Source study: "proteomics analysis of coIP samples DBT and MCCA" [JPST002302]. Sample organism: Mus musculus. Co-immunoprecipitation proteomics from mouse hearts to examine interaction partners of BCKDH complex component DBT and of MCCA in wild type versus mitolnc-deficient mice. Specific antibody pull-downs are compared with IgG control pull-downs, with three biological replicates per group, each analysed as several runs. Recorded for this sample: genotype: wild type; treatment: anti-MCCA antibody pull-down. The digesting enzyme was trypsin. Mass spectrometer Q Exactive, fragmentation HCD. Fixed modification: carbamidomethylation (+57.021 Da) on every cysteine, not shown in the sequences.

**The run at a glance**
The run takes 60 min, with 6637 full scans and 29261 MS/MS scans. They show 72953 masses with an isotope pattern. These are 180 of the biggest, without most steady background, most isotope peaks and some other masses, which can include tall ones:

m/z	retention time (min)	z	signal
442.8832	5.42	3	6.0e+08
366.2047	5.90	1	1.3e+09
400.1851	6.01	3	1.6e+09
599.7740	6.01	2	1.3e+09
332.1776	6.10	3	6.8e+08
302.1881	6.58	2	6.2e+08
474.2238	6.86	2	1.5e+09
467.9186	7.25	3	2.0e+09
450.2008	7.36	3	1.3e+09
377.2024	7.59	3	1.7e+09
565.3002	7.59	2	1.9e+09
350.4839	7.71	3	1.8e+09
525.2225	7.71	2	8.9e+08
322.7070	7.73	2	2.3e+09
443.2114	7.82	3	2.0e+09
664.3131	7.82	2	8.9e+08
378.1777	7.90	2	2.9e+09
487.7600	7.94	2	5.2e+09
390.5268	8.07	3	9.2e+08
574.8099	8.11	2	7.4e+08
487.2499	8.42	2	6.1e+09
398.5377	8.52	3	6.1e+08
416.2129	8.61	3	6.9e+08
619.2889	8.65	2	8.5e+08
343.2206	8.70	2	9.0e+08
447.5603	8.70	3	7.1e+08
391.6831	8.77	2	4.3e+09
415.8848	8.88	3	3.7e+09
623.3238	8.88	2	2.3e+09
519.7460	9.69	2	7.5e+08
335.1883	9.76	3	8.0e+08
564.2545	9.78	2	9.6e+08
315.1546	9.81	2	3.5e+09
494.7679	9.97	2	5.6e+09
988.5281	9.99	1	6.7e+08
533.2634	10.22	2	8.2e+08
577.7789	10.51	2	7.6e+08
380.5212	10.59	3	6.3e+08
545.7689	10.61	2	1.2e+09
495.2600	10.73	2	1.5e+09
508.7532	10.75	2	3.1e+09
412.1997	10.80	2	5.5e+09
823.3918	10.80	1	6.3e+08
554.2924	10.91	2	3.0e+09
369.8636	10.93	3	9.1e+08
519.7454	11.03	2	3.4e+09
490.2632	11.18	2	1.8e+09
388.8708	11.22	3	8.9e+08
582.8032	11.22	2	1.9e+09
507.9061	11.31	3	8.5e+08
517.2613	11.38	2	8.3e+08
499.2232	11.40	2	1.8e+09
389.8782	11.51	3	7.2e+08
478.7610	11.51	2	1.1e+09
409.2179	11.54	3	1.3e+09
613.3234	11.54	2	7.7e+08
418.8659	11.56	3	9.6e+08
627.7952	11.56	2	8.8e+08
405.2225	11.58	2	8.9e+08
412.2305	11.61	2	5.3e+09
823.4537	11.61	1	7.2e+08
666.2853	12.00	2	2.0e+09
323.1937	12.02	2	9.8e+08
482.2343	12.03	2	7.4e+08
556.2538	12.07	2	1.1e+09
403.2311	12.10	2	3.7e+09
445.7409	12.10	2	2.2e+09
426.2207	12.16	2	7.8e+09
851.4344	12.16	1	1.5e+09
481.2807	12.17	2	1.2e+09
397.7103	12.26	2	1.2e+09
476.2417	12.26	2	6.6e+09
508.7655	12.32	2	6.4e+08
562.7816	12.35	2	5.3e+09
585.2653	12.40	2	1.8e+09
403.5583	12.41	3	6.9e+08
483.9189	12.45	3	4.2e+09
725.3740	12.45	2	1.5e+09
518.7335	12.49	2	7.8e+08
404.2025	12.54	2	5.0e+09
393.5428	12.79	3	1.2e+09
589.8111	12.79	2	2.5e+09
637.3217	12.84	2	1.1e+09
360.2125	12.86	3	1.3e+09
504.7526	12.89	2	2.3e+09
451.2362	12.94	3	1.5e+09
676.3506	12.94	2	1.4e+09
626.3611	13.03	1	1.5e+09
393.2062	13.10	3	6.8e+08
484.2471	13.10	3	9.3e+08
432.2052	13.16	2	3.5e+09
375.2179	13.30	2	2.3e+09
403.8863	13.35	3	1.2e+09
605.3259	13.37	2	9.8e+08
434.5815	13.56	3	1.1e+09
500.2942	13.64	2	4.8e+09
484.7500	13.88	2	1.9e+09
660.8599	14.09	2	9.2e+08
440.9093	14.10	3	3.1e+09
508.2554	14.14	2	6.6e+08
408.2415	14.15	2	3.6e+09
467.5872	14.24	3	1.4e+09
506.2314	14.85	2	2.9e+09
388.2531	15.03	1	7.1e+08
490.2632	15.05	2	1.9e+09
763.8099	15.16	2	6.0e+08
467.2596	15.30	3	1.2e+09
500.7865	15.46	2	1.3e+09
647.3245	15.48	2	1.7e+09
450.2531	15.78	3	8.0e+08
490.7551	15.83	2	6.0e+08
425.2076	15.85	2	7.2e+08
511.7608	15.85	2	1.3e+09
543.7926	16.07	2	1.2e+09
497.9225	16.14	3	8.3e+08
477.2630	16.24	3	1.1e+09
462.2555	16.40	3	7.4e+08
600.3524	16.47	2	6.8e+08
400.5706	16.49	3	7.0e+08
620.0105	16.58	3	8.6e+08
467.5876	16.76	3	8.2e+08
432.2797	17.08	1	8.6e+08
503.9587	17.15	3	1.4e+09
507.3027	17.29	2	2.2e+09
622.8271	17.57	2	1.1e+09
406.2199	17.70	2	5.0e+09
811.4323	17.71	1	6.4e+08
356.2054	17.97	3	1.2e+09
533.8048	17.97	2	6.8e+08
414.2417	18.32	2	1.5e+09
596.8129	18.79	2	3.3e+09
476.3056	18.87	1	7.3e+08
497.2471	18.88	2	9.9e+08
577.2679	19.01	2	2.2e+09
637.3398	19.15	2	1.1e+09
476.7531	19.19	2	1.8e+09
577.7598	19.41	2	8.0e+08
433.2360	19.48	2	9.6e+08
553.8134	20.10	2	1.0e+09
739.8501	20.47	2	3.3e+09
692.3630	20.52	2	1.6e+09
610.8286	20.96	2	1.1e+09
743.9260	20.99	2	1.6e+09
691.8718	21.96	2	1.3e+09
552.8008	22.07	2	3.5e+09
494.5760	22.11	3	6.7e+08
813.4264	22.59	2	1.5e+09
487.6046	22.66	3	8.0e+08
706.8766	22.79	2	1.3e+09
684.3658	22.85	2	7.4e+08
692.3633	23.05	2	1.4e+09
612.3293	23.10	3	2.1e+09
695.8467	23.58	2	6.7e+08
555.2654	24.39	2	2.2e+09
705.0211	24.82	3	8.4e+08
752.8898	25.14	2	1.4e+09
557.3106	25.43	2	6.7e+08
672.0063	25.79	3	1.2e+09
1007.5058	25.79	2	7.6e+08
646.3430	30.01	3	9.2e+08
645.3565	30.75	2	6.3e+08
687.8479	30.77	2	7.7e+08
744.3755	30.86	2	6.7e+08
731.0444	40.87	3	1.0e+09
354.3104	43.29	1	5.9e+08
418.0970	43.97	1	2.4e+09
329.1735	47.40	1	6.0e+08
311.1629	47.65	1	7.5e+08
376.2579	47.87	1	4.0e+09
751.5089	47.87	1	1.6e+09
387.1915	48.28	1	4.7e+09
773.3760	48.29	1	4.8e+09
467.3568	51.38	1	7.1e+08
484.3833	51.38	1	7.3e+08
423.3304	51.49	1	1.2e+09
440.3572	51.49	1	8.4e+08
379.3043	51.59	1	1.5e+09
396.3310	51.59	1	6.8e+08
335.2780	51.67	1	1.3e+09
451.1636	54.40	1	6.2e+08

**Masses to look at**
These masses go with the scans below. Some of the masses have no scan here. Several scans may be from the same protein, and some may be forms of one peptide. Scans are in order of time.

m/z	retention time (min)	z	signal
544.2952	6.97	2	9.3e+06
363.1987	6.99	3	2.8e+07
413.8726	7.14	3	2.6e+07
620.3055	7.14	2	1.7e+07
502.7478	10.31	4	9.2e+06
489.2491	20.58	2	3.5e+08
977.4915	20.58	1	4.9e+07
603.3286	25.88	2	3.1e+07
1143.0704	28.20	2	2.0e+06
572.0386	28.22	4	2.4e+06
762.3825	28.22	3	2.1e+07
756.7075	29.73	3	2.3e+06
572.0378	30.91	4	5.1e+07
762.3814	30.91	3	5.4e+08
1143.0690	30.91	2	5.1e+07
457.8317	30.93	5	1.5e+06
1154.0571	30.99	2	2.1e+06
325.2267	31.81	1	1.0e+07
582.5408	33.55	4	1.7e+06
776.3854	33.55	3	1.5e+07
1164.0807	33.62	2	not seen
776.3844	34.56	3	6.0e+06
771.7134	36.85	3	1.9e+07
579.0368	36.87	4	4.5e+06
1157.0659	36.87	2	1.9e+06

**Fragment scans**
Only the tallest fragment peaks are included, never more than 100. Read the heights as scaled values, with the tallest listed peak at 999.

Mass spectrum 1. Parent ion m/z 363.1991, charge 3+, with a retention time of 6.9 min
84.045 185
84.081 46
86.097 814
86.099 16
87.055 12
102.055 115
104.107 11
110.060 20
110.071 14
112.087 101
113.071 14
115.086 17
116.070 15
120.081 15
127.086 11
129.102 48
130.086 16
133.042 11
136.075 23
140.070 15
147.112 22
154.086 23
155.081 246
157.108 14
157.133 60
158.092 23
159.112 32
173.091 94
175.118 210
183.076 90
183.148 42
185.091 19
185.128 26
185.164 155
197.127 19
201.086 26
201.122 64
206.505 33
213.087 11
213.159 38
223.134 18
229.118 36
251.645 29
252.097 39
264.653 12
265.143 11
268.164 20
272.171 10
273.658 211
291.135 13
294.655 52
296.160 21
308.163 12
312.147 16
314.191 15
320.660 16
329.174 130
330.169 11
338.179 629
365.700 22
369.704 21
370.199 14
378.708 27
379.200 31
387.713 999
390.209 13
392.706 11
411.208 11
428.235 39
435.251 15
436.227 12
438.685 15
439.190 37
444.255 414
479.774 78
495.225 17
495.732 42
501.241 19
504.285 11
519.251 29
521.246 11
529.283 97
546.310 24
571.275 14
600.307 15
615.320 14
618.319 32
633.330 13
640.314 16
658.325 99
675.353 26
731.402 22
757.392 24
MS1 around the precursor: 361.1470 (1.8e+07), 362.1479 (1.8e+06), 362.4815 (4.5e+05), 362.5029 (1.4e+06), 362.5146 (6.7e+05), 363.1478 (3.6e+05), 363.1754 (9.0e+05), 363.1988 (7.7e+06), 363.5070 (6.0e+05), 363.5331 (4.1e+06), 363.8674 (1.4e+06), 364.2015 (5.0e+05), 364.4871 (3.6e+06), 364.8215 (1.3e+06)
Fragment ions: 175.12 = y1, 223.13 = y3 2+, 546.31 = y4, 273.66 = y4 2+, 675.35 = y5, 338.18 = y5 2+, 387.71 = y6 2+, 444.26 = y7 2+, 479.77 = y8 2+, 201.09 = b2, 157.11 = y1-H2O, 158.09 = y1-NH3, 314.19 = y2-NH3, 428.24 = y3-NH3, 529.28 = y4-NH3, 264.65 = y4-H2O 2+, 265.14 = y4-NH3 2+, 658.33 = y5-NH3, 329.17 = y5-H2O 2+, 757.39 = y6-NH3, 378.71 = y6-H2O 2+, 379.20 = y6-NH3 2+, 435.25 = y7-H2O 2+, 183.08 = b2-H2O, 296.16 = b3-H2O, 102.06 = a1, 173.09 = a2, 157.13 = AL-CO internal, 185.13 = AL internal, 185.16 = LV-CO internal, 201.12 = VE-CO internal, 213.16 = LV internal, 229.12 = VE internal, 501.24 = ETNR internal, 84.05 = imm. E-H2O, 86.10 = imm. L/I, 87.06 = imm. N, 112.09 = imm. R-NH3
Candidate sequences: {"EALVETNRR": "99%"}

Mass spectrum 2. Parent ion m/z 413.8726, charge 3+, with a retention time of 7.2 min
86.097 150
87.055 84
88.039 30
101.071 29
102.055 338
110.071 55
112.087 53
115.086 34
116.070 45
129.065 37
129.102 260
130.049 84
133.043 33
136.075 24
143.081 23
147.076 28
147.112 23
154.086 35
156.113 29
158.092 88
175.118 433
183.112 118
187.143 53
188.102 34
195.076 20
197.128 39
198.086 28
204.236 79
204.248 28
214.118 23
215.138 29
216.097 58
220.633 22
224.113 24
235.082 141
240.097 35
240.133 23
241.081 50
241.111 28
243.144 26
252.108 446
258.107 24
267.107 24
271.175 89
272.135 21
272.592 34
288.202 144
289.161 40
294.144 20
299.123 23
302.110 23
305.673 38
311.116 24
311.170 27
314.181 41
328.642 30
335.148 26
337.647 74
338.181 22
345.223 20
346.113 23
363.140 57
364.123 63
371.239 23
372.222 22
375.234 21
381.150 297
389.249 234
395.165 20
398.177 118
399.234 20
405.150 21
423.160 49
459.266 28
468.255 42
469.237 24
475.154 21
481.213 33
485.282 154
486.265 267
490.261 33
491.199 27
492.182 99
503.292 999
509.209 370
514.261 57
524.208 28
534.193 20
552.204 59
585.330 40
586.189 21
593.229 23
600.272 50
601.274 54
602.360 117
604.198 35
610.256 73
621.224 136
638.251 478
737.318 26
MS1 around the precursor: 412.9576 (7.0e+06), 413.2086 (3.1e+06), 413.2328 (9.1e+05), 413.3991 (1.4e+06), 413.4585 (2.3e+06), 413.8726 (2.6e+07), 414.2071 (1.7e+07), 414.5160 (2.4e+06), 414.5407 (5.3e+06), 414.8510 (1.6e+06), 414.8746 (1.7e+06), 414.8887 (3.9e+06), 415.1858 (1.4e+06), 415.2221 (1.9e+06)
Fragment ions: 175.12 = y1, 288.20 = y2, 389.25 = y3, 503.29 = y4, 602.36 = y5, 252.11 = b2, 381.15 = b3, 509.21 = b4, 638.25 = b5, 737.32 = b6, 158.09 = y1-NH3, 271.18 = y2-NH3, 371.24 = y3-H2O, 372.22 = y3-NH3, 485.28 = y4-H2O, 486.27 = y4-NH3, 243.14 = y4-H2O 2+, 585.33 = y5-NH3, 235.08 = b2-NH3, 363.14 = b3-H2O, 364.12 = b3-NH3, 491.20 = b4-H2O, 492.18 = b4-NH3, 621.22 = b5-NH3, 311.12 = b5-NH3 2+, 87.06 = a1, 224.11 = a2, 481.21 = a4, 610.26 = a5, 187.14 = TL-CO internal, 188.10 = NT-CO internal, 197.13 = TL-H2O internal, 198.09 = NT-H2O internal, 214.12 = VN internal, 215.14 = TL internal, 216.10 = NT internal, 240.10 = EQ-H2O internal, 258.11 = EQ internal, 267.11 = HE internal, 395.17 = HEQ internal, 524.21 = HEQE internal, 86.10 = imm. L/I, 101.07 = imm. Q, 102.06 = imm. E, 110.07 = imm. H, 112.09 = imm. R-NH3
Candidate sequences: {"NHEQEVNTLR": "99%"}

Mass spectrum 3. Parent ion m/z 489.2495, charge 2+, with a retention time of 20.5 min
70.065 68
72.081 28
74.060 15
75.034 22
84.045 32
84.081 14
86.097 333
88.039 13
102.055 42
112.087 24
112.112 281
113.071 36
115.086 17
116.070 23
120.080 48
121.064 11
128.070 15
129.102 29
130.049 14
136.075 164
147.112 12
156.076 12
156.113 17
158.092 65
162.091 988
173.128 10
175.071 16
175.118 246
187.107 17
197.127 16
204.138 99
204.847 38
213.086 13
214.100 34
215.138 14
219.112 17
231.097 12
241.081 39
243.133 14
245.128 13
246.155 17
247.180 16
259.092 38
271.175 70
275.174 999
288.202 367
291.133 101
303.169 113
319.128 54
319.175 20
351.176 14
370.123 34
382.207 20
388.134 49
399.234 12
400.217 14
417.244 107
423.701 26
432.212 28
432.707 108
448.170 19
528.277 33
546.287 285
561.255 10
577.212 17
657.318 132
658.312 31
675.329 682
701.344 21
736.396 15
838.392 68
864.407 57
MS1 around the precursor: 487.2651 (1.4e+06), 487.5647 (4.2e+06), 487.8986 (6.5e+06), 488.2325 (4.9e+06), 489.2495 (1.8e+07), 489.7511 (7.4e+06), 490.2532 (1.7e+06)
Fragment ions: 175.12 = y1, 288.20 = y2, 417.24 = y3, 546.29 = y4, 675.33 = y5, 838.39 = y6, 303.17 = b2, 432.21 = b3, 561.26 = b4, 158.09 = y1-NH3, 271.18 = y2-NH3, 399.23 = y3-H2O, 400.22 = y3-NH3, 528.28 = y4-H2O, 657.32 = y5-H2O, 112.11 = a1, 275.17 = a2, 215.14 = EI-CO internal, 231.10 = EE-CO internal, 241.08 = EE-H2O internal, 243.13 = EI internal, 259.09 = EE internal, 370.12 = EEE-H2O internal, 388.13 = EEE internal, 84.05 = imm. E-H2O, 86.10 = imm. L/I, 102.06 = imm. E, 112.09 = imm. R-NH3, 136.08 = imm. Y
Candidate sequences: {"(+26)-LYEEEIR": "85%"}

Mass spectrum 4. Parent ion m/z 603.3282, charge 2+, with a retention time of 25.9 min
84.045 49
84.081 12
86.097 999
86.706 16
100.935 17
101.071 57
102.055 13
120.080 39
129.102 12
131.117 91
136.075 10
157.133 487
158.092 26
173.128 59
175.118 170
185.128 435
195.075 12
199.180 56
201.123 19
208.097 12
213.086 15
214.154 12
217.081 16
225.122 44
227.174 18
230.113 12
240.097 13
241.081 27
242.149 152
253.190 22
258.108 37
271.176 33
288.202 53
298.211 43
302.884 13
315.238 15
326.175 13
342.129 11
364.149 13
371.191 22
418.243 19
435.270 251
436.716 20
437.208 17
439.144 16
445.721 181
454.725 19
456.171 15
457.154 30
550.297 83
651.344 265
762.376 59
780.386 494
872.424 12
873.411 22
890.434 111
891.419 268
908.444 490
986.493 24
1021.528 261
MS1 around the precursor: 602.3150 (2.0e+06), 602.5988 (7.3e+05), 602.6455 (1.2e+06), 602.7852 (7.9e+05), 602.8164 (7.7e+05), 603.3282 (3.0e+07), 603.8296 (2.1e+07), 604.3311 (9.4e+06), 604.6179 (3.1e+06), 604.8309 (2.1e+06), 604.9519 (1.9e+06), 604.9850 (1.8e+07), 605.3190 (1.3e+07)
Fragment ions: 175.12 = y1, 288.20 = y2, 435.27 = y3, 550.30 = y4, 651.34 = y5, 326.18 = y5 2+, 780.39 = y6, 908.44 = y7, 454.73 = y7 2+, 1021.53 = y8, 185.13 = b2, 298.21 = b3, 158.09 = y1-NH3, 271.18 = y2-NH3, 418.24 = y3-NH3, 762.38 = y6-H2O, 890.43 = y7-H2O, 891.42 = y7-NH3, 445.72 = y7-H2O 2+, 157.13 = a2, 199.18 = LI-CO internal, 214.15 = IQ-CO internal, 217.08 = TD internal, 227.17 = LI internal, 230.11 = QE-CO internal, 240.10 = QE-H2O internal, 242.15 = IQ internal, 258.11 = QE internal, 364.15 = TDF internal, 371.19 = IQE internal, 84.05 = imm. E-H2O, 86.10 = imm. L/I, 101.07 = imm. Q, 102.06 = imm. E, 120.08 = imm. F
Candidate sequences: {"ALIQETDFLR": "99%"}

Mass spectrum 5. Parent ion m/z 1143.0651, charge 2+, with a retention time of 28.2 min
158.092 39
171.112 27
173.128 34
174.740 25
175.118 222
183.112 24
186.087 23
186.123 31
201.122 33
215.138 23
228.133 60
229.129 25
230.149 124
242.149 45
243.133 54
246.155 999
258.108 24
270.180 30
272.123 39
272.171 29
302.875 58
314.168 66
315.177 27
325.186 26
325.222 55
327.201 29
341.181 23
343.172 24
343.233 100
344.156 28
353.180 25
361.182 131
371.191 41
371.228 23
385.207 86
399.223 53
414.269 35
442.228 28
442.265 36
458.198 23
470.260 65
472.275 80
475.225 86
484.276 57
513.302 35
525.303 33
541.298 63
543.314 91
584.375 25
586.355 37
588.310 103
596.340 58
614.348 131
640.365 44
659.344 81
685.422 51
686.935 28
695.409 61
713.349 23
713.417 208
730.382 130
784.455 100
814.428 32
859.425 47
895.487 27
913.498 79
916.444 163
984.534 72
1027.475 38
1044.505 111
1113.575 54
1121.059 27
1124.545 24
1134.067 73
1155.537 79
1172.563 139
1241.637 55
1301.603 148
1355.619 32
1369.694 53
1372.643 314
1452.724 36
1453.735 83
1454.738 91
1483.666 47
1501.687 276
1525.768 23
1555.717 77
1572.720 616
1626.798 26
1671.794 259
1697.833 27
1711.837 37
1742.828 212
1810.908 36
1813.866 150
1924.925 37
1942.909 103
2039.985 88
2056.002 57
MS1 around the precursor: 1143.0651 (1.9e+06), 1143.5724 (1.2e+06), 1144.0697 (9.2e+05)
Fragment ions: 175.12 = y1, 246.16 = y2, 361.18 = y3, 475.23 = y4, 588.31 = y5, 659.34 = y6, 730.38 = y7, 859.43 = y8, 916.44 = y9, 1044.51 = y10, 1172.56 = y11, 1301.60 = y12, 1372.64 = y13, 1501.69 = y14, 1572.72 = y15, 1671.79 = y16, 1742.83 = y17, 1813.87 = y18, 1942.91 = y19, 2056.00 = y20, 230.15 = b2, 343.23 = b3, 472.28 = b4, 543.31 = b5, 614.35 = b6, 713.42 = b7, 784.46 = b8, 913.50 = b9, 984.53 = b10, 1113.58 = b11, 1241.64 = b12, 1369.69 = b13, 1626.80 = b16, 1697.83 = b17, 1810.91 = b18, 2039.99 = b20, 158.09 = y1-NH3, 229.13 = y2-NH3, 343.17 = y3-H2O, 344.16 = y3-NH3, 458.20 = y4-NH3, 1027.48 = y10-NH3, 1155.54 = y11-NH3, 1355.62 = y13-NH3, 1483.67 = y14-H2O, 325.22 = b3-H2O, 525.30 = b5-H2O, 596.34 = b6-H2O, 695.41 = b7-H2O, 895.49 = b9-H2O, 586.36 = a6, 685.42 = a7, 1134.07 = prec-H2O 2+, 171.11 = AV internal, 186.09 = QG internal, 215.14 = LE-CO internal, 228.13 = LN internal, 242.15 = AAV internal, 243.13 = LE internal, 258.11 = EQ internal, 272.12 = EAA internal, 314.17 = LEA internal, 371.19 = EAAV internal, 371.23 = KLE internal, 385.21 = LEAA internal, 442.27 = KLEA internal
Candidate sequences: {"TKLEAAVAEAEQQGEAALNDAR": "99%"}

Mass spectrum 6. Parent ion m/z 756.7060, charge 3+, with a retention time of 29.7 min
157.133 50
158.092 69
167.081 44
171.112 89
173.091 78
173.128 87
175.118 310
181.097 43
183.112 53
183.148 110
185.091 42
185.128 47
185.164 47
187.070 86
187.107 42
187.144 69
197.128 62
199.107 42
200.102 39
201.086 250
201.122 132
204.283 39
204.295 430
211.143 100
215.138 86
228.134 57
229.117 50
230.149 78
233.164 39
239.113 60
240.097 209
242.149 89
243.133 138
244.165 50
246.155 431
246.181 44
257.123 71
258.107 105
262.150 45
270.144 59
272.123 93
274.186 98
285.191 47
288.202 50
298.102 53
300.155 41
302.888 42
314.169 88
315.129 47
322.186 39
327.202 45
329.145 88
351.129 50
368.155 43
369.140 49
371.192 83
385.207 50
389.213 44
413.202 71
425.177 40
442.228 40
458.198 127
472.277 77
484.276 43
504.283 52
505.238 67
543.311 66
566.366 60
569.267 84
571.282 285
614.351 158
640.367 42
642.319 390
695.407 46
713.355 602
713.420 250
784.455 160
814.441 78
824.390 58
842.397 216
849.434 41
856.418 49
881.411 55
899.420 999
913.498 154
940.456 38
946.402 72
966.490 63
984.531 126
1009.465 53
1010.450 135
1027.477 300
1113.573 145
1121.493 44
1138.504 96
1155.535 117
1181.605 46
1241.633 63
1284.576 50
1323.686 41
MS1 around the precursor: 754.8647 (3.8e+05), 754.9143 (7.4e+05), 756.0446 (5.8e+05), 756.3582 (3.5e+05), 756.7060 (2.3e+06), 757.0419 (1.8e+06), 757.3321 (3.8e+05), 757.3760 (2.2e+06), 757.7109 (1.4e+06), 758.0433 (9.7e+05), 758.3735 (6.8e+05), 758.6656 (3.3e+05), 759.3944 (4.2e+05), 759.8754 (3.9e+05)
Compared with scan 5, the neutral mass is about 17.02 Da lighter. Recurring here: that scan's b7, b8, b9, b10, b11, b12, y1 and y2. Moved by the same mass: that scan's y4 to 458.20, y5 to 571.28, y6 to 642.32, y7 to 713.36, y8 to 842.40.
Fragment ions: 175.12 = y1, 246.16 = y2, 181.10 = y3 2+, 458.20 = y4, 571.28 = y5, 642.32 = y6, 713.36 = y7, 842.40 = y8, 899.42 = y9, 1027.48 = y10, 1155.54 = y11, 1284.58 = y12, 230.15 = b2, 472.28 = b4, 543.31 = b5, 614.35 = b6, 713.42 = b7, 784.46 = b8, 913.50 = b9, 984.53 = b10, 1113.57 = b11, 1241.63 = b12, 158.09 = y1-NH3, 824.39 = y8-H2O, 881.41 = y9-H2O, 1009.47 = y10-H2O, 1010.45 = y10-NH3, 505.24 = y10-H2O 2+, 1138.50 = y11-NH3, 569.27 = y11-H2O 2+, 695.41 = b7-H2O, 157.13 = AL-CO internal, 171.11 = AV internal, 173.09 = EA-CO internal, 185.13 = AL internal, 187.07 = GE internal, 201.09 = EA internal, 215.14 = LE-CO internal, 240.10 = EQ-H2O internal, 242.15 = AAV internal, 243.13 = LE internal, 257.12 = QQ internal, 258.11 = EQ internal, 272.12 = EAA internal, 300.16 = VAE internal, 314.17 = LEA internal, 315.13 = QGE internal, 329.15 = AEQ internal, 371.19 = EAAV internal, 385.21 = LEAA internal
Candidate sequences: {"TKLEAAVAEAEQQGEAALN(-nh3)DAR": "75%"}

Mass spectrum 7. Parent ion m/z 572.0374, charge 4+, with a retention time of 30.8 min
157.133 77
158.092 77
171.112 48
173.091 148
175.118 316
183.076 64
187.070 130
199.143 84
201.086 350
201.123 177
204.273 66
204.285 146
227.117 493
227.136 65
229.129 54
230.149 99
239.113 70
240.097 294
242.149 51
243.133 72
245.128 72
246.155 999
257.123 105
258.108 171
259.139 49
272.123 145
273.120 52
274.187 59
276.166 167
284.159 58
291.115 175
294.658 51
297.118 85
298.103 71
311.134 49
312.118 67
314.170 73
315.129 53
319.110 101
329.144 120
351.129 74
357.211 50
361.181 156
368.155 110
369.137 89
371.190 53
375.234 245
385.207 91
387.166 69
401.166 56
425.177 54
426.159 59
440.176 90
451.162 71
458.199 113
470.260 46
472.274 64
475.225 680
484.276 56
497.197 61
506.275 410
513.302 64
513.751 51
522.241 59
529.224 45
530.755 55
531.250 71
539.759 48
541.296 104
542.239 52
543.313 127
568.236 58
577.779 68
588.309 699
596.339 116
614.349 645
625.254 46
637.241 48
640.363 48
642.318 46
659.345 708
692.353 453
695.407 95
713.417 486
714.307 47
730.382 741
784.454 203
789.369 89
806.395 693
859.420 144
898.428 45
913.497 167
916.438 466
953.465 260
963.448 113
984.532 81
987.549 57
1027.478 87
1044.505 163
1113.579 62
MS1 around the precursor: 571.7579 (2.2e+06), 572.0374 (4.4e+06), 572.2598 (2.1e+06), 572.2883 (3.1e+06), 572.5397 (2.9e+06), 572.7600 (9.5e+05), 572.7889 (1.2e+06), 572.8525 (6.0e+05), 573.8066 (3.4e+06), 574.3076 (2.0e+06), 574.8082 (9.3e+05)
The same neutral mass as scan 5, in a different charge state, but 3 min later. Shared peaks include scan 5's y3, y4, y5, y6, y7, y8, y9 and y10.
Fragment ions: 175.12 = y1, 246.16 = y2, 361.18 = y3, 475.23 = y4, 588.31 = y5, 294.66 = y5 2+, 659.35 = y6, 730.38 = y7, 859.42 = y8, 916.44 = y9, 1044.51 = y10, 230.15 = b2, 472.27 = b4, 543.31 = b5, 614.35 = b6, 713.42 = b7, 357.21 = b7 2+, 784.45 = b8, 913.50 = b9, 984.53 = b10, 1113.58 = b11, 158.09 = y1-NH3, 229.13 = y2-NH3, 458.20 = y4-NH3, 642.32 = y6-NH3, 898.43 = y9-H2O, 1027.48 = y10-NH3, 513.75 = y10-H2O 2+, 577.78 = y11-H2O 2+, 963.45 = y19-NH3 2+, 596.34 = b6-H2O, 695.41 = b7-H2O, 171.11 = AV internal, 173.09 = EA-CO internal, 183.08 = EA-H2O internal, 187.07 = GE internal, 201.09 = EA internal, 240.10 = EQ-H2O internal, 242.15 = AAV internal, 243.13 = LE internal, 257.12 = QQ internal, 258.11 = EQ internal, 272.12 = EAA internal, 297.12 = QGE-H2O internal, 311.13 = AEQ-H2O internal, 314.17 = LEA internal, 315.13 = QGE internal, 329.14 = AEQ internal, 371.19 = EAAV internal, 385.21 = LEAA internal, 401.17 = AEAE internal
Candidate sequences: {"TKLEAAVAEAEQQGEAALNDAR": "99%"}

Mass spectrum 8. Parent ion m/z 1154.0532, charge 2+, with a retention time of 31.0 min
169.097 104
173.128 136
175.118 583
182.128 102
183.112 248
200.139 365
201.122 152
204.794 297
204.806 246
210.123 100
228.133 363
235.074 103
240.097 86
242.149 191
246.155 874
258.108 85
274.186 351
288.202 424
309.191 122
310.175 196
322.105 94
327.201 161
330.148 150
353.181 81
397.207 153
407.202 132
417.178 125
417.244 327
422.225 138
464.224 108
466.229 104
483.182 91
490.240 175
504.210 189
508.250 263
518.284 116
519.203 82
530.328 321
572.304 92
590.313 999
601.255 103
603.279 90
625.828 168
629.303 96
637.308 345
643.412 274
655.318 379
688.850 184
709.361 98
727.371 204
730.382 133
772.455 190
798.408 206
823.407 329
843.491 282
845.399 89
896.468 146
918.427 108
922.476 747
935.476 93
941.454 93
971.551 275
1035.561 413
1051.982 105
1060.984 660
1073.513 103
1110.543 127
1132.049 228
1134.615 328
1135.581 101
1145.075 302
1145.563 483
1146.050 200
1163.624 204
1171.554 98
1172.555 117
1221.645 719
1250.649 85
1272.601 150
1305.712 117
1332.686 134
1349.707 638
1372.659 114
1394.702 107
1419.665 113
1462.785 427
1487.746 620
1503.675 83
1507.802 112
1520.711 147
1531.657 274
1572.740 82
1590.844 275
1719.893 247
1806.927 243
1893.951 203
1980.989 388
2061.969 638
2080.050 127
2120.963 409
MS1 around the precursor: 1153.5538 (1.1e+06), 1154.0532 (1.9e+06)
Fragment ions: 175.12 = y1, 246.16 = y2, 730.38 = y7, 1172.56 = y11, 1372.66 = y13, 1572.74 = y15, 935.48 = b9, 2061.97 = b20
Candidate sequences: {"TKLEAAVAEAEQQGEAALNDAR plus a sodium ion in place of a proton (+21.982 Da), site not determined": "20%", "SLSGGASYVDFLCHMHKEIR": "15%"}
The evidence is split between these peptides.

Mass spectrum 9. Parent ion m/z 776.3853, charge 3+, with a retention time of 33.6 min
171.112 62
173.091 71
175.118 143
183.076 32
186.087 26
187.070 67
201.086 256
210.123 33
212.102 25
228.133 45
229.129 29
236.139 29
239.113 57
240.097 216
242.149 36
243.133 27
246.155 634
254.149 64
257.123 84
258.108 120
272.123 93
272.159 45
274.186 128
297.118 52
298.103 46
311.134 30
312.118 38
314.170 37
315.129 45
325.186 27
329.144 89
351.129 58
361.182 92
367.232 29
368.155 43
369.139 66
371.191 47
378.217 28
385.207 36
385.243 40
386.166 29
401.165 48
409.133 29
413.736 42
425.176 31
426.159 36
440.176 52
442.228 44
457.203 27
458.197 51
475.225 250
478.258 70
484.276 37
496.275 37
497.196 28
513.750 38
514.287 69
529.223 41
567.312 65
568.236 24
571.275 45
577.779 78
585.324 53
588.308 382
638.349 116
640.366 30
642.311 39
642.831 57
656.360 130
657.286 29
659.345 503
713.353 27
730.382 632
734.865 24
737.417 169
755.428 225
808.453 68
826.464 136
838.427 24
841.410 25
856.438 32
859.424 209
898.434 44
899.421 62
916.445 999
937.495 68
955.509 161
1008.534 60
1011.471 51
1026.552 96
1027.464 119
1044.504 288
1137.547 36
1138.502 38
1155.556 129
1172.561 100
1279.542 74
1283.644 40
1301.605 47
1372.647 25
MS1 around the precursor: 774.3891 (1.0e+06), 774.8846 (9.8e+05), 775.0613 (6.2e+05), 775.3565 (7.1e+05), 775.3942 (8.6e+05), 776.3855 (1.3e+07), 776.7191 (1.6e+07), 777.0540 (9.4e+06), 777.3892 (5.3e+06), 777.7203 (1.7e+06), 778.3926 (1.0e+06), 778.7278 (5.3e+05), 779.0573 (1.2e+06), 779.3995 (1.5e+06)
Relative to scan 7, the neutral mass is about 42.01 Da heavier. The peaks in common include that scan's y3, y4, y5, y6, y7, y8, y9 and y10. Shifted by that mass: scan 7's b2 to 272.16, b4 to 514.29, b5 to 585.32, b6 to 656.36, b7 to 755.43.
Fragment ions: 175.12 = y1, 246.16 = y2, 361.18 = y3, 475.23 = y4, 588.31 = y5, 659.35 = y6, 730.38 = y7, 859.42 = y8, 916.45 = y9, 1044.50 = y10, 1172.56 = y11, 1301.61 = y12, 1372.65 = y13, 272.16 = b2, 385.24 = b3, 514.29 = b4, 585.32 = b5, 656.36 = b6, 755.43 = b7, 378.22 = b7 2+, 826.46 = b8, 413.74 = b8 2+, 955.51 = b9, 478.26 = b9 2+, 1026.55 = b10, 1283.64 = b12, 734.87 = b14 2+, 229.13 = y2-NH3, 458.20 = y4-NH3, 713.35 = y7-NH3, 841.41 = y8-H2O, 898.43 = y9-H2O, 899.42 = y9-NH3, 513.75 = y10-H2O 2+, 577.78 = y11-H2O 2+, 254.15 = b2-H2O, 367.23 = b3-H2O, 496.28 = b4-H2O, 567.31 = b5-H2O, 638.35 = b6-H2O, 737.42 = b7-H2O, 808.45 = b8-H2O, 937.50 = b9-H2O, 1008.53 = b10-H2O, 171.11 = AV internal, 173.09 = EA-CO internal, 183.08 = EA-H2O internal, 186.09 = QG internal, 187.07 = GE internal, 201.09 = EA internal, 228.13 = LN internal, 240.10 = EQ-H2O internal, 242.15 = AAV internal, 243.13 = LE internal, 257.12 = QQ internal, 258.11 = EQ internal, 272.12 = EAA internal, 297.12 = QGE-H2O internal, 311.13 = AEQ-H2O internal, 314.17 = LEA internal, 315.13 = QGE internal, 329.14 = AEQ internal, 368.16 = EQQ-H2O internal, 371.19 = EAAV internal, 385.21 = LEAA internal, 386.17 = EQQ internal, 401.17 = AEAE internal, 457.20 = AEQQ internal
Candidate sequences: {"(ac)-TKLEAAVAEAEQQGEAALNDAR": "90%"}

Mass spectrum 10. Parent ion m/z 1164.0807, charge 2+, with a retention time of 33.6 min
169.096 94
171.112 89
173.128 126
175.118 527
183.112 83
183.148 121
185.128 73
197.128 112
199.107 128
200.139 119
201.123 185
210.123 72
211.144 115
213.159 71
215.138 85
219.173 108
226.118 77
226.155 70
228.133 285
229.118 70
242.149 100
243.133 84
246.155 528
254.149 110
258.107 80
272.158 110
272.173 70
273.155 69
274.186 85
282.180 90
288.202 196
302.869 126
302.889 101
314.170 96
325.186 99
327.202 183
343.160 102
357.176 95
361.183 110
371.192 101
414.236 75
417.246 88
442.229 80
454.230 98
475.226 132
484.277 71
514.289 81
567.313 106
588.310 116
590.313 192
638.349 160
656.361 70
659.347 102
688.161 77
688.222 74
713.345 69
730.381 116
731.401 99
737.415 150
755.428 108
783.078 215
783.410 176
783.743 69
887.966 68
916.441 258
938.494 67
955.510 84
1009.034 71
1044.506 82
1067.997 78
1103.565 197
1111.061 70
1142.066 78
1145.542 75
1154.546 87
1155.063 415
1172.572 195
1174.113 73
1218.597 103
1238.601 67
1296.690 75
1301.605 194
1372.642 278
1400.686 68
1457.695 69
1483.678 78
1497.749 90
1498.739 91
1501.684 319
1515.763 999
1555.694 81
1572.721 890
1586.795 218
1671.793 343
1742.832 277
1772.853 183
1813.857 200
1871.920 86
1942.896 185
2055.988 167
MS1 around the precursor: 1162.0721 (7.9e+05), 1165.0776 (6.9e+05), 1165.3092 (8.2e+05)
Same neutral mass as scan 9, in a different charge state and at about the same time. Recurring here: scan 9's y5, y6, y7, y9, y10, y11, y12 and y13.
Fragment ions: 175.12 = y1, 246.16 = y2, 361.18 = y3, 475.23 = y4, 588.31 = y5, 659.35 = y6, 730.38 = y7, 916.44 = y9, 1044.51 = y10, 1172.57 = y11, 1301.61 = y12, 1372.64 = y13, 1501.68 = y14, 1572.72 = y15, 1671.79 = y16, 1742.83 = y17, 1813.86 = y18, 1942.90 = y19, 2055.99 = y20, 272.16 = b2, 514.29 = b4, 656.36 = b6, 755.43 = b7, 955.51 = b9, 1154.55 = y11-H2O, 1483.68 = y14-H2O, 1555.69 = y15-NH3, 254.15 = b2-H2O, 567.31 = b5-H2O, 638.35 = b6-H2O, 737.42 = b7-H2O, 1155.06 = prec-H2O 2+, 171.11 = AV internal, 185.13 = AL internal, 200.14 = LN-CO internal, 215.14 = LE-CO internal, 228.13 = LN internal, 242.15 = AAV internal, 243.13 = LE internal, 258.11 = EQ internal, 314.17 = LEA internal, 343.16 = LND internal, 371.19 = EAAV internal
Candidate sequences: {"(ac)-TKLEAAVAEAEQQGEAALNDAR": "50%", "TK(ac)LEAAVAEAEQQGEAALNDAR": "40%"}
Same sequence; the site is what is uncertain.

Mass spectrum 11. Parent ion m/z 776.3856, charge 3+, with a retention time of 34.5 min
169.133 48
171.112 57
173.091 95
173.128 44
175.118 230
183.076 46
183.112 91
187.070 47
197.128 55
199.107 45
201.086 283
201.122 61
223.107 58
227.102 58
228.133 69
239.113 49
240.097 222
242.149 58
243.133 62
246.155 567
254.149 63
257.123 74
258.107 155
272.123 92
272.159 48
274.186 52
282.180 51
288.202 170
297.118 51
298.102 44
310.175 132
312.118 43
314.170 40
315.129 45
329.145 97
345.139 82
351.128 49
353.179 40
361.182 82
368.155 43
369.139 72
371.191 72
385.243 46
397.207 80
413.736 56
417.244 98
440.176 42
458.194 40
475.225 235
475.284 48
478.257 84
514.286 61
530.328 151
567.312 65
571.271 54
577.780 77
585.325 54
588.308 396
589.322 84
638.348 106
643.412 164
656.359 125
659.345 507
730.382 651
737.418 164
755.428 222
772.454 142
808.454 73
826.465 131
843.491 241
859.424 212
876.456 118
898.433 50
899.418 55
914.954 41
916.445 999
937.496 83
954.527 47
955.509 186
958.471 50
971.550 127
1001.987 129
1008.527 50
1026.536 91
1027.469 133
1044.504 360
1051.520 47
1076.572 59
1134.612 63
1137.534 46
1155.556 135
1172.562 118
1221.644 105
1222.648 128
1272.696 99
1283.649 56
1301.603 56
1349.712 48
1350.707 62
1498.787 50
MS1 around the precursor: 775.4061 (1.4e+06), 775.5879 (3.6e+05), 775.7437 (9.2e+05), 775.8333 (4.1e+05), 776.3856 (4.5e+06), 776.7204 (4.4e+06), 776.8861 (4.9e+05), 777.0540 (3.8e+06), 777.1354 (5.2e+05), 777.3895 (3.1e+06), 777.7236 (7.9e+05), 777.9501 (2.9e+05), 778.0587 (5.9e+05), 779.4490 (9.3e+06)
The same precursor as scan 9. Recurring here: scan 9's y5, y6, y7, y8, y9, y10, y11 and y12.
Fragment ions: 175.12 = y1, 246.16 = y2, 361.18 = y3, 475.23 = y4, 588.31 = y5, 659.35 = y6, 730.38 = y7, 859.42 = y8, 916.45 = y9, 1044.50 = y10, 1172.56 = y11, 1301.60 = y12, 272.16 = b2, 385.24 = b3, 514.29 = b4, 585.33 = b5, 656.36 = b6, 755.43 = b7, 826.47 = b8, 413.74 = b8 2+, 955.51 = b9, 478.26 = b9 2+, 1026.54 = b10, 1283.65 = b12, 458.19 = y4-NH3, 898.43 = y9-H2O, 899.42 = y9-NH3, 1027.47 = y10-NH3, 577.78 = y11-H2O 2+, 254.15 = b2-H2O, 567.31 = b5-H2O, 638.35 = b6-H2O, 737.42 = b7-H2O, 808.45 = b8-H2O, 937.50 = b9-H2O, 1008.53 = b10-H2O, 171.11 = AV internal, 173.09 = EA-CO internal, 183.08 = EA-H2O internal, 187.07 = GE internal, 201.09 = EA internal, 228.13 = LN internal, 240.10 = EQ-H2O internal, 242.15 = AAV internal, 243.13 = LE internal, 257.12 = QQ internal, 258.11 = EQ internal, 272.12 = EAA internal, 297.12 = QGE-H2O internal, 314.17 = LEA internal, 315.13 = QGE internal, 329.15 = AEQ internal, 371.19 = EAAV internal
Candidate sequences: {"(ac)-TKLEAAVAEAEQQGEAALNDAR": "90%"}

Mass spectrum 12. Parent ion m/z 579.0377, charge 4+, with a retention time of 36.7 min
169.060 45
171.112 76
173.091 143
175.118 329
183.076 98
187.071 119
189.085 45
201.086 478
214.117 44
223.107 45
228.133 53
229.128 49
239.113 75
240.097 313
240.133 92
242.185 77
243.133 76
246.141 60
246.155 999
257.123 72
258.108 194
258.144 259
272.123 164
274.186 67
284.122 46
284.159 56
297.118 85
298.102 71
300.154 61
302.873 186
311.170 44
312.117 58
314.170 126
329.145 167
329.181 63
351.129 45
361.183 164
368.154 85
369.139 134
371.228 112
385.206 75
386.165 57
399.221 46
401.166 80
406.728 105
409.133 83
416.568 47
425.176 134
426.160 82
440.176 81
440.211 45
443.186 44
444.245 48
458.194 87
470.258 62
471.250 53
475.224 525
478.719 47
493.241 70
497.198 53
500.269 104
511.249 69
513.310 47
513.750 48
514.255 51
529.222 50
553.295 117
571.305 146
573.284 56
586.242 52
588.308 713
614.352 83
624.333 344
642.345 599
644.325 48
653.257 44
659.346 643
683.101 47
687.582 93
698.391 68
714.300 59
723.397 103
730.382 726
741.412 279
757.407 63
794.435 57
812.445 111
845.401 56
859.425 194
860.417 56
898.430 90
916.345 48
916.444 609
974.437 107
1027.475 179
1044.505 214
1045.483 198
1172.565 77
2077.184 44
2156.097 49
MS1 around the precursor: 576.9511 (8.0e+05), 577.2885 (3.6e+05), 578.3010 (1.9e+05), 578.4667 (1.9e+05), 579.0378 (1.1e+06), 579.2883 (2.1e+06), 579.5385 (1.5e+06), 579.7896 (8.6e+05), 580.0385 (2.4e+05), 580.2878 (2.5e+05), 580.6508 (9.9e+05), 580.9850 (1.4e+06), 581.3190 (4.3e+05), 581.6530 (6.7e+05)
Relative to scan 7, this peptide measures about 28.00 Da heavier. Recurring here: that scan's y3, y4, y5, y6, y7, y8, y9 and y10. Moved by the same mass: that scan's b2 to 258.14, b4 to 500.27, b5 to 571.31, b6 to 642.35, b7 to 741.41.
Fragment ions: 175.12 = y1, 246.16 = y2, 361.18 = y3, 475.22 = y4, 588.31 = y5, 659.35 = y6, 730.38 = y7, 859.43 = y8, 916.44 = y9, 1044.51 = y10, 1172.57 = y11, 258.14 = b2, 371.23 = b3, 500.27 = b4, 571.31 = b5, 642.35 = b6, 741.41 = b7, 812.45 = b8, 406.73 = b8 2+, 471.25 = b9 2+, 229.13 = y2-NH3, 458.19 = y4-NH3, 898.43 = y9-H2O, 1027.48 = y10-NH3, 513.75 = y10-H2O 2+, 240.13 = b2-H2O, 553.30 = b5-H2O, 624.33 = b6-H2O, 723.40 = b7-H2O, 794.44 = b8-H2O, 614.35 = a6, 169.06 = GE-H2O internal, 171.11 = AV internal, 173.09 = EA-CO internal, 183.08 = EA-H2O internal, 187.07 = GE internal, 201.09 = EA internal, 228.13 = LN internal, 240.10 = EQ-H2O internal, 243.13 = LE internal, 257.12 = QQ internal, 258.11 = EQ internal, 272.12 = EAA internal, 300.15 = VAE internal, 314.17 = LEA internal, 329.15 = AEQ internal, 368.15 = EQQ-H2O internal, 385.21 = LEAA internal, 386.17 = EQQ internal, 399.22 = K(fo)LE internal, 401.17 = AEAE internal, 443.19 = EQQG internal, 470.26 = K(fo)LEA internal, 514.26 = y10-H2O 2+ M+1
Candidate sequences: {"TK(fo)LEAAVAEAEQQGEAALNDAR": "75%", "(fo)-TKLEAAVAEAEQQGEAALNDAR": "15%"}
Same sequence; the site is what is uncertain.

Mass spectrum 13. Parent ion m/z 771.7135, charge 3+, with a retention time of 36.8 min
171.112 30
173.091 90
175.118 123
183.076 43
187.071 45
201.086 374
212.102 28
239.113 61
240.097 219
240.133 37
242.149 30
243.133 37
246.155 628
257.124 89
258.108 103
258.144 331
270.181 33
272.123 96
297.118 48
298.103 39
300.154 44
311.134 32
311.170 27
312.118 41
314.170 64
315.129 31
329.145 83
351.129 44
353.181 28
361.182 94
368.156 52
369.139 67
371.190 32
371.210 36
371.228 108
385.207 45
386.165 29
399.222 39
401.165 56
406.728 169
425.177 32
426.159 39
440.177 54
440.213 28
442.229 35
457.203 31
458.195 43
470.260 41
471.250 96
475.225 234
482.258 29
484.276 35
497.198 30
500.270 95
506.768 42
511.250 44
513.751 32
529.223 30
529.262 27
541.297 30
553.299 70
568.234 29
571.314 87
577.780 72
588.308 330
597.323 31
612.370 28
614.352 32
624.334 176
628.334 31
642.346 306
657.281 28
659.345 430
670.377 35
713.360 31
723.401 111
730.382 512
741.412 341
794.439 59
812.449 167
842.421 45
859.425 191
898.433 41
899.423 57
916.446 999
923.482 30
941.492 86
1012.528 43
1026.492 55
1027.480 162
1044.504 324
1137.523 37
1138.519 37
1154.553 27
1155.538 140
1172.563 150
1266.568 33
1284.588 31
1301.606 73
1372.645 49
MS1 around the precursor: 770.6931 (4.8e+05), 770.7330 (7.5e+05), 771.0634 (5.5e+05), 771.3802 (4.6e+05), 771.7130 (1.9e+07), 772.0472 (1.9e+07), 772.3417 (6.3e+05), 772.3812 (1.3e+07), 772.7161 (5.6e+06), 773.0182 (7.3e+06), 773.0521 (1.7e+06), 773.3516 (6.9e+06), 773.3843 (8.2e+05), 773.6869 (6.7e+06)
Fragment ions: 175.12 = y1, 246.16 = y2, 361.18 = y3, 475.23 = y4, 588.31 = y5, 659.35 = y6, 730.38 = y7, 859.43 = y8, 916.45 = y9, 1044.50 = y10, 1172.56 = y11, 1301.61 = y12, 1372.65 = y13, 258.14 = b2, 371.23 = b3, 500.27 = b4, 642.35 = b6, 741.41 = b7, 371.21 = b7 2+, 812.45 = b8, 406.73 = b8 2+, 941.49 = b9, 471.25 = b9 2+, 1012.53 = b10, 506.77 = b10 2+, 458.20 = y4-NH3, 713.36 = y7-NH3, 898.43 = y9-H2O, 899.42 = y9-NH3, 1026.49 = y10-H2O, 1027.48 = y10-NH3, 513.75 = y10-H2O 2+, 1154.55 = y11-H2O, 1155.54 = y11-NH3, 577.78 = y11-H2O 2+, 1284.59 = y12-NH3, 240.13 = b2-H2O, 482.26 = b4-H2O, 553.30 = b5-H2O, 624.33 = b6-H2O, 723.40 = b7-H2O, 794.44 = b8-H2O, 923.48 = b9-H2O, 614.35 = a6, 171.11 = AV internal, 173.09 = EA-CO internal, 183.08 = EA-H2O internal, 187.07 = GE internal, 201.09 = EA internal, 240.10 = EQ-H2O internal, 242.15 = AAV internal, 243.13 = LE internal, 257.12 = QQ internal, 258.11 = EQ internal, 272.12 = EAA internal, 297.12 = QGE-H2O internal, 300.15 = VAE internal, 311.13 = AEQ-H2O internal, 314.17 = LEA internal, 315.13 = QGE internal, 329.15 = AEQ internal, 368.16 = EQQ-H2O internal, 371.19 = EAAV internal, 385.21 = LEAA internal, 386.17 = EQQ internal, 401.17 = AEAE internal, 457.20 = AEQQ internal
Candidate sequences: {"(fo)-TKLEAAVAEAEQQGEAALNDAR": "50%", "TK(fo)LEAAVAEAEQQGEAALNDAR": "40%"}
Same sequence; the site is what is uncertain.

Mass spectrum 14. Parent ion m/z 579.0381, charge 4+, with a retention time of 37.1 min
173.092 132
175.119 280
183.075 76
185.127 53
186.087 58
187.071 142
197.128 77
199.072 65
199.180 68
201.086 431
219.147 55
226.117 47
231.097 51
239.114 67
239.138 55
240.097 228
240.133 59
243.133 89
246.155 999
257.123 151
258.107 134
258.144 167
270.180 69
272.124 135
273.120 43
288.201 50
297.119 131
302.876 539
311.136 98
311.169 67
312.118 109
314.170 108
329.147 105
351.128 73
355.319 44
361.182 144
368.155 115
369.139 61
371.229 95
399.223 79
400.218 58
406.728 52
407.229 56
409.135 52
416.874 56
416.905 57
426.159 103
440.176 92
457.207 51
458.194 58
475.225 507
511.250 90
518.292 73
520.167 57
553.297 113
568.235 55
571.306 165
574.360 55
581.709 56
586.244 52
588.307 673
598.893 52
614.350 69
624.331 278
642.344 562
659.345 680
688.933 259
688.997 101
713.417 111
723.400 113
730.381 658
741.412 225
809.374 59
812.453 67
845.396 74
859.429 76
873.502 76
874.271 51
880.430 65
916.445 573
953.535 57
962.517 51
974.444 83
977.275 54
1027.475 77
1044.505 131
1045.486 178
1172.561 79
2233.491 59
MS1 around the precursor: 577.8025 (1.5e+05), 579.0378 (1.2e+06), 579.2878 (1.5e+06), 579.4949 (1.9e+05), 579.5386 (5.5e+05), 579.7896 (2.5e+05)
Relative to scan 7, the neutral mass is about 28.00 Da heavier. The peaks in common include scan 7's y3, y4, y5, y6, y7, y8, y9 and y10. Shifted by that mass: scan 7's b2 to 258.14, b5 to 571.31, b6 to 642.34, b7 to 741.41, b8 to 812.45.
Fragment ions: 175.12 = y1, 246.16 = y2, 361.18 = y3, 475.23 = y4, 588.31 = y5, 659.35 = y6, 730.38 = y7, 859.43 = y8, 916.45 = y9, 1044.51 = y10, 1172.56 = y11, 258.14 = b2, 371.23 = b3, 571.31 = b5, 642.34 = b6, 741.41 = b7, 812.45 = b8, 406.73 = b8 2+, 458.19 = y4-NH3, 1027.48 = y10-NH3, 240.13 = b2-H2O, 553.30 = b5-H2O, 624.33 = b6-H2O, 723.40 = b7-H2O, 614.35 = a6, 713.42 = a7, 173.09 = EA-CO internal, 183.08 = EA-H2O internal, 185.13 = AL internal, 186.09 = QG internal, 187.07 = GE internal, 201.09 = EA internal, 240.10 = EQ-H2O internal, 243.13 = LE internal, 257.12 = QQ internal, 258.11 = EQ internal, 270.18 = K(fo)L internal, 272.12 = EAA internal, 311.14 = AEQ-H2O internal, 314.17 = LEA internal, 329.15 = AEQ internal, 399.22 = K(fo)LE internal
Candidate sequences: {"TK(fo)LEAAVAEAEQQGEAALNDAR": "75%", "(fo)-TKLEAAVAEAEQQGEAALNDAR": "15%"}
Same sequence; the site is what is uncertain.

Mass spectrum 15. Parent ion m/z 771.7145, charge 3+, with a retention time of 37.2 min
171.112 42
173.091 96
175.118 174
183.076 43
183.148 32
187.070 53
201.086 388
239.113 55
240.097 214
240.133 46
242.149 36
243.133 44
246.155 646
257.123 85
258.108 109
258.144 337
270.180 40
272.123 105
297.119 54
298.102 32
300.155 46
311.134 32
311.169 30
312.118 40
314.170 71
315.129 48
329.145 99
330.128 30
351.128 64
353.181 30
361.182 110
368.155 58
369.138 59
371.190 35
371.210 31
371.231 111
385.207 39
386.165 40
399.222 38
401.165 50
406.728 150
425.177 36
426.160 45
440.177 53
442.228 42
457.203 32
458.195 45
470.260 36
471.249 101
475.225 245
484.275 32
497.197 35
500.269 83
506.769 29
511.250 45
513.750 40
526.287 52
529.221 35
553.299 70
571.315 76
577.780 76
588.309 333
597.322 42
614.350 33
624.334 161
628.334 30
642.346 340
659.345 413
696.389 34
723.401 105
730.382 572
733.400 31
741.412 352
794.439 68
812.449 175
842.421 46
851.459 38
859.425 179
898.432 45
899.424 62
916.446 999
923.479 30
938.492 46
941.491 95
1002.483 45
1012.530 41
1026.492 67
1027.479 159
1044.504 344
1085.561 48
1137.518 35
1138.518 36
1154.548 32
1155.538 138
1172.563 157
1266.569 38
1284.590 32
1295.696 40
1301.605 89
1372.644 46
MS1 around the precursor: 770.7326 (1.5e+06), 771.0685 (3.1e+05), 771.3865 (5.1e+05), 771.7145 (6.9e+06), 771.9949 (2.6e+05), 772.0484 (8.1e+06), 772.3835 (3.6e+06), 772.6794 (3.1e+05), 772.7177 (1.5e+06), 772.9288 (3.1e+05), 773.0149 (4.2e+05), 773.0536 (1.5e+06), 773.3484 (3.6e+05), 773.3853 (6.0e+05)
Compared with scan 7, this peptide measures about 28.00 Da heavier. Recurring here: scan 7's y3, y4, y5, y6, y7, y8, y9 and y10. Moved by the same mass, divided by the ion's charge: that scan's b2 to 258.14, b4 to 500.27, b6 to 642.35, b7 to 741.41, b7 2+ to 371.21.
Fragment ions: 175.12 = y1, 246.16 = y2, 361.18 = y3, 475.23 = y4, 588.31 = y5, 659.35 = y6, 730.38 = y7, 859.43 = y8, 916.45 = y9, 1044.50 = y10, 1172.56 = y11, 1301.61 = y12, 1372.64 = y13, 258.14 = b2, 371.23 = b3, 500.27 = b4, 642.35 = b6, 741.41 = b7, 371.21 = b7 2+, 812.45 = b8, 406.73 = b8 2+, 941.49 = b9, 471.25 = b9 2+, 1012.53 = b10, 506.77 = b10 2+, 458.20 = y4-NH3, 898.43 = y9-H2O, 899.42 = y9-NH3, 1026.49 = y10-H2O, 1027.48 = y10-NH3, 513.75 = y10-H2O 2+, 1154.55 = y11-H2O, 1155.54 = y11-NH3, 577.78 = y11-H2O 2+, 1284.59 = y12-NH3, 240.13 = b2-H2O, 553.30 = b5-H2O, 624.33 = b6-H2O, 723.40 = b7-H2O, 794.44 = b8-H2O, 923.48 = b9-H2O, 614.35 = a6, 171.11 = AV internal, 173.09 = EA-CO internal, 183.08 = EA-H2O internal, 187.07 = GE internal, 201.09 = EA internal, 240.10 = EQ-H2O internal, 242.15 = AAV internal, 243.13 = LE internal, 257.12 = QQ internal, 258.11 = EQ internal, 272.12 = EAA internal, 297.12 = QGE-H2O internal, 300.16 = VAE internal, 311.13 = AEQ-H2O internal, 312.12 = EAE-H2O internal, 314.17 = LEA internal, 315.13 = QGE internal, 329.15 = AEQ internal, 330.13 = EAE internal, 368.16 = EQQ-H2O internal, 371.19 = EAAV internal, 385.21 = LEAA internal, 386.17 = EQQ internal, 401.17 = AEAE internal, 457.20 = AEQQ internal
Candidate sequences: {"(fo)-TKLEAAVAEAEQQGEAALNDAR": "85%", "TK(fo)LEAAVAEAEQQGEAALNDAR": "5%"}
Same sequence; the site is what is uncertain.

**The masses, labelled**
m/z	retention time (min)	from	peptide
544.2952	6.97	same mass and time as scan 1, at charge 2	EALVETNRR
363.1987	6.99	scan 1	EALVETNRR
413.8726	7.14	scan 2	NHEQEVNTLR
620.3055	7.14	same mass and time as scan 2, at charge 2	NHEQEVNTLR
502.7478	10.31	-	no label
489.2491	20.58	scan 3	(+26)-LYEEEIR
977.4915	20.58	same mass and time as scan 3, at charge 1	(+26)-LYEEEIR
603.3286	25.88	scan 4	ALIQETDFLR
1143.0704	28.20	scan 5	TKLEAAVAEAEQQGEAALNDAR
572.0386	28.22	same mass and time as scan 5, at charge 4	TKLEAAVAEAEQQGEAALNDAR
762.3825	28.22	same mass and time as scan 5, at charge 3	TKLEAAVAEAEQQGEAALNDAR
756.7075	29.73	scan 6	TKLEAAVAEAEQQGEAALN(-nh3)DAR (uncertain)
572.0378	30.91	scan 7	TKLEAAVAEAEQQGEAALNDAR
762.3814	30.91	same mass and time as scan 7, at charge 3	TKLEAAVAEAEQQGEAALNDAR
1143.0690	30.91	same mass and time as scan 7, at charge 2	TKLEAAVAEAEQQGEAALNDAR
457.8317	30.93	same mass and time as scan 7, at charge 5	TKLEAAVAEAEQQGEAALNDAR
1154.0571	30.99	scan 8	TKLEAAVAEAEQQGEAALNDAR + a sodium ion in place of a proton (+21.982 Da) (site open) (only a guess)
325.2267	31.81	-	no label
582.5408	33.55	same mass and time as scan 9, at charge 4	(ac)-TKLEAAVAEAEQQGEAALNDAR
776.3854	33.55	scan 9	(ac)-TKLEAAVAEAEQQGEAALNDAR
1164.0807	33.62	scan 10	(ac)-TKLEAAVAEAEQQGEAALNDAR (site uncertain)
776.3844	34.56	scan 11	(ac)-TKLEAAVAEAEQQGEAALNDAR
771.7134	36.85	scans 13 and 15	(fo)-TKLEAAVAEAEQQGEAALNDAR (site uncertain)
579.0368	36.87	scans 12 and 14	TK(fo)LEAAVAEAEQQGEAALNDAR (site uncertain)
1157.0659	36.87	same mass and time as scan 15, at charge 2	(fo)-TKLEAAVAEAEQQGEAALNDAR (site uncertain)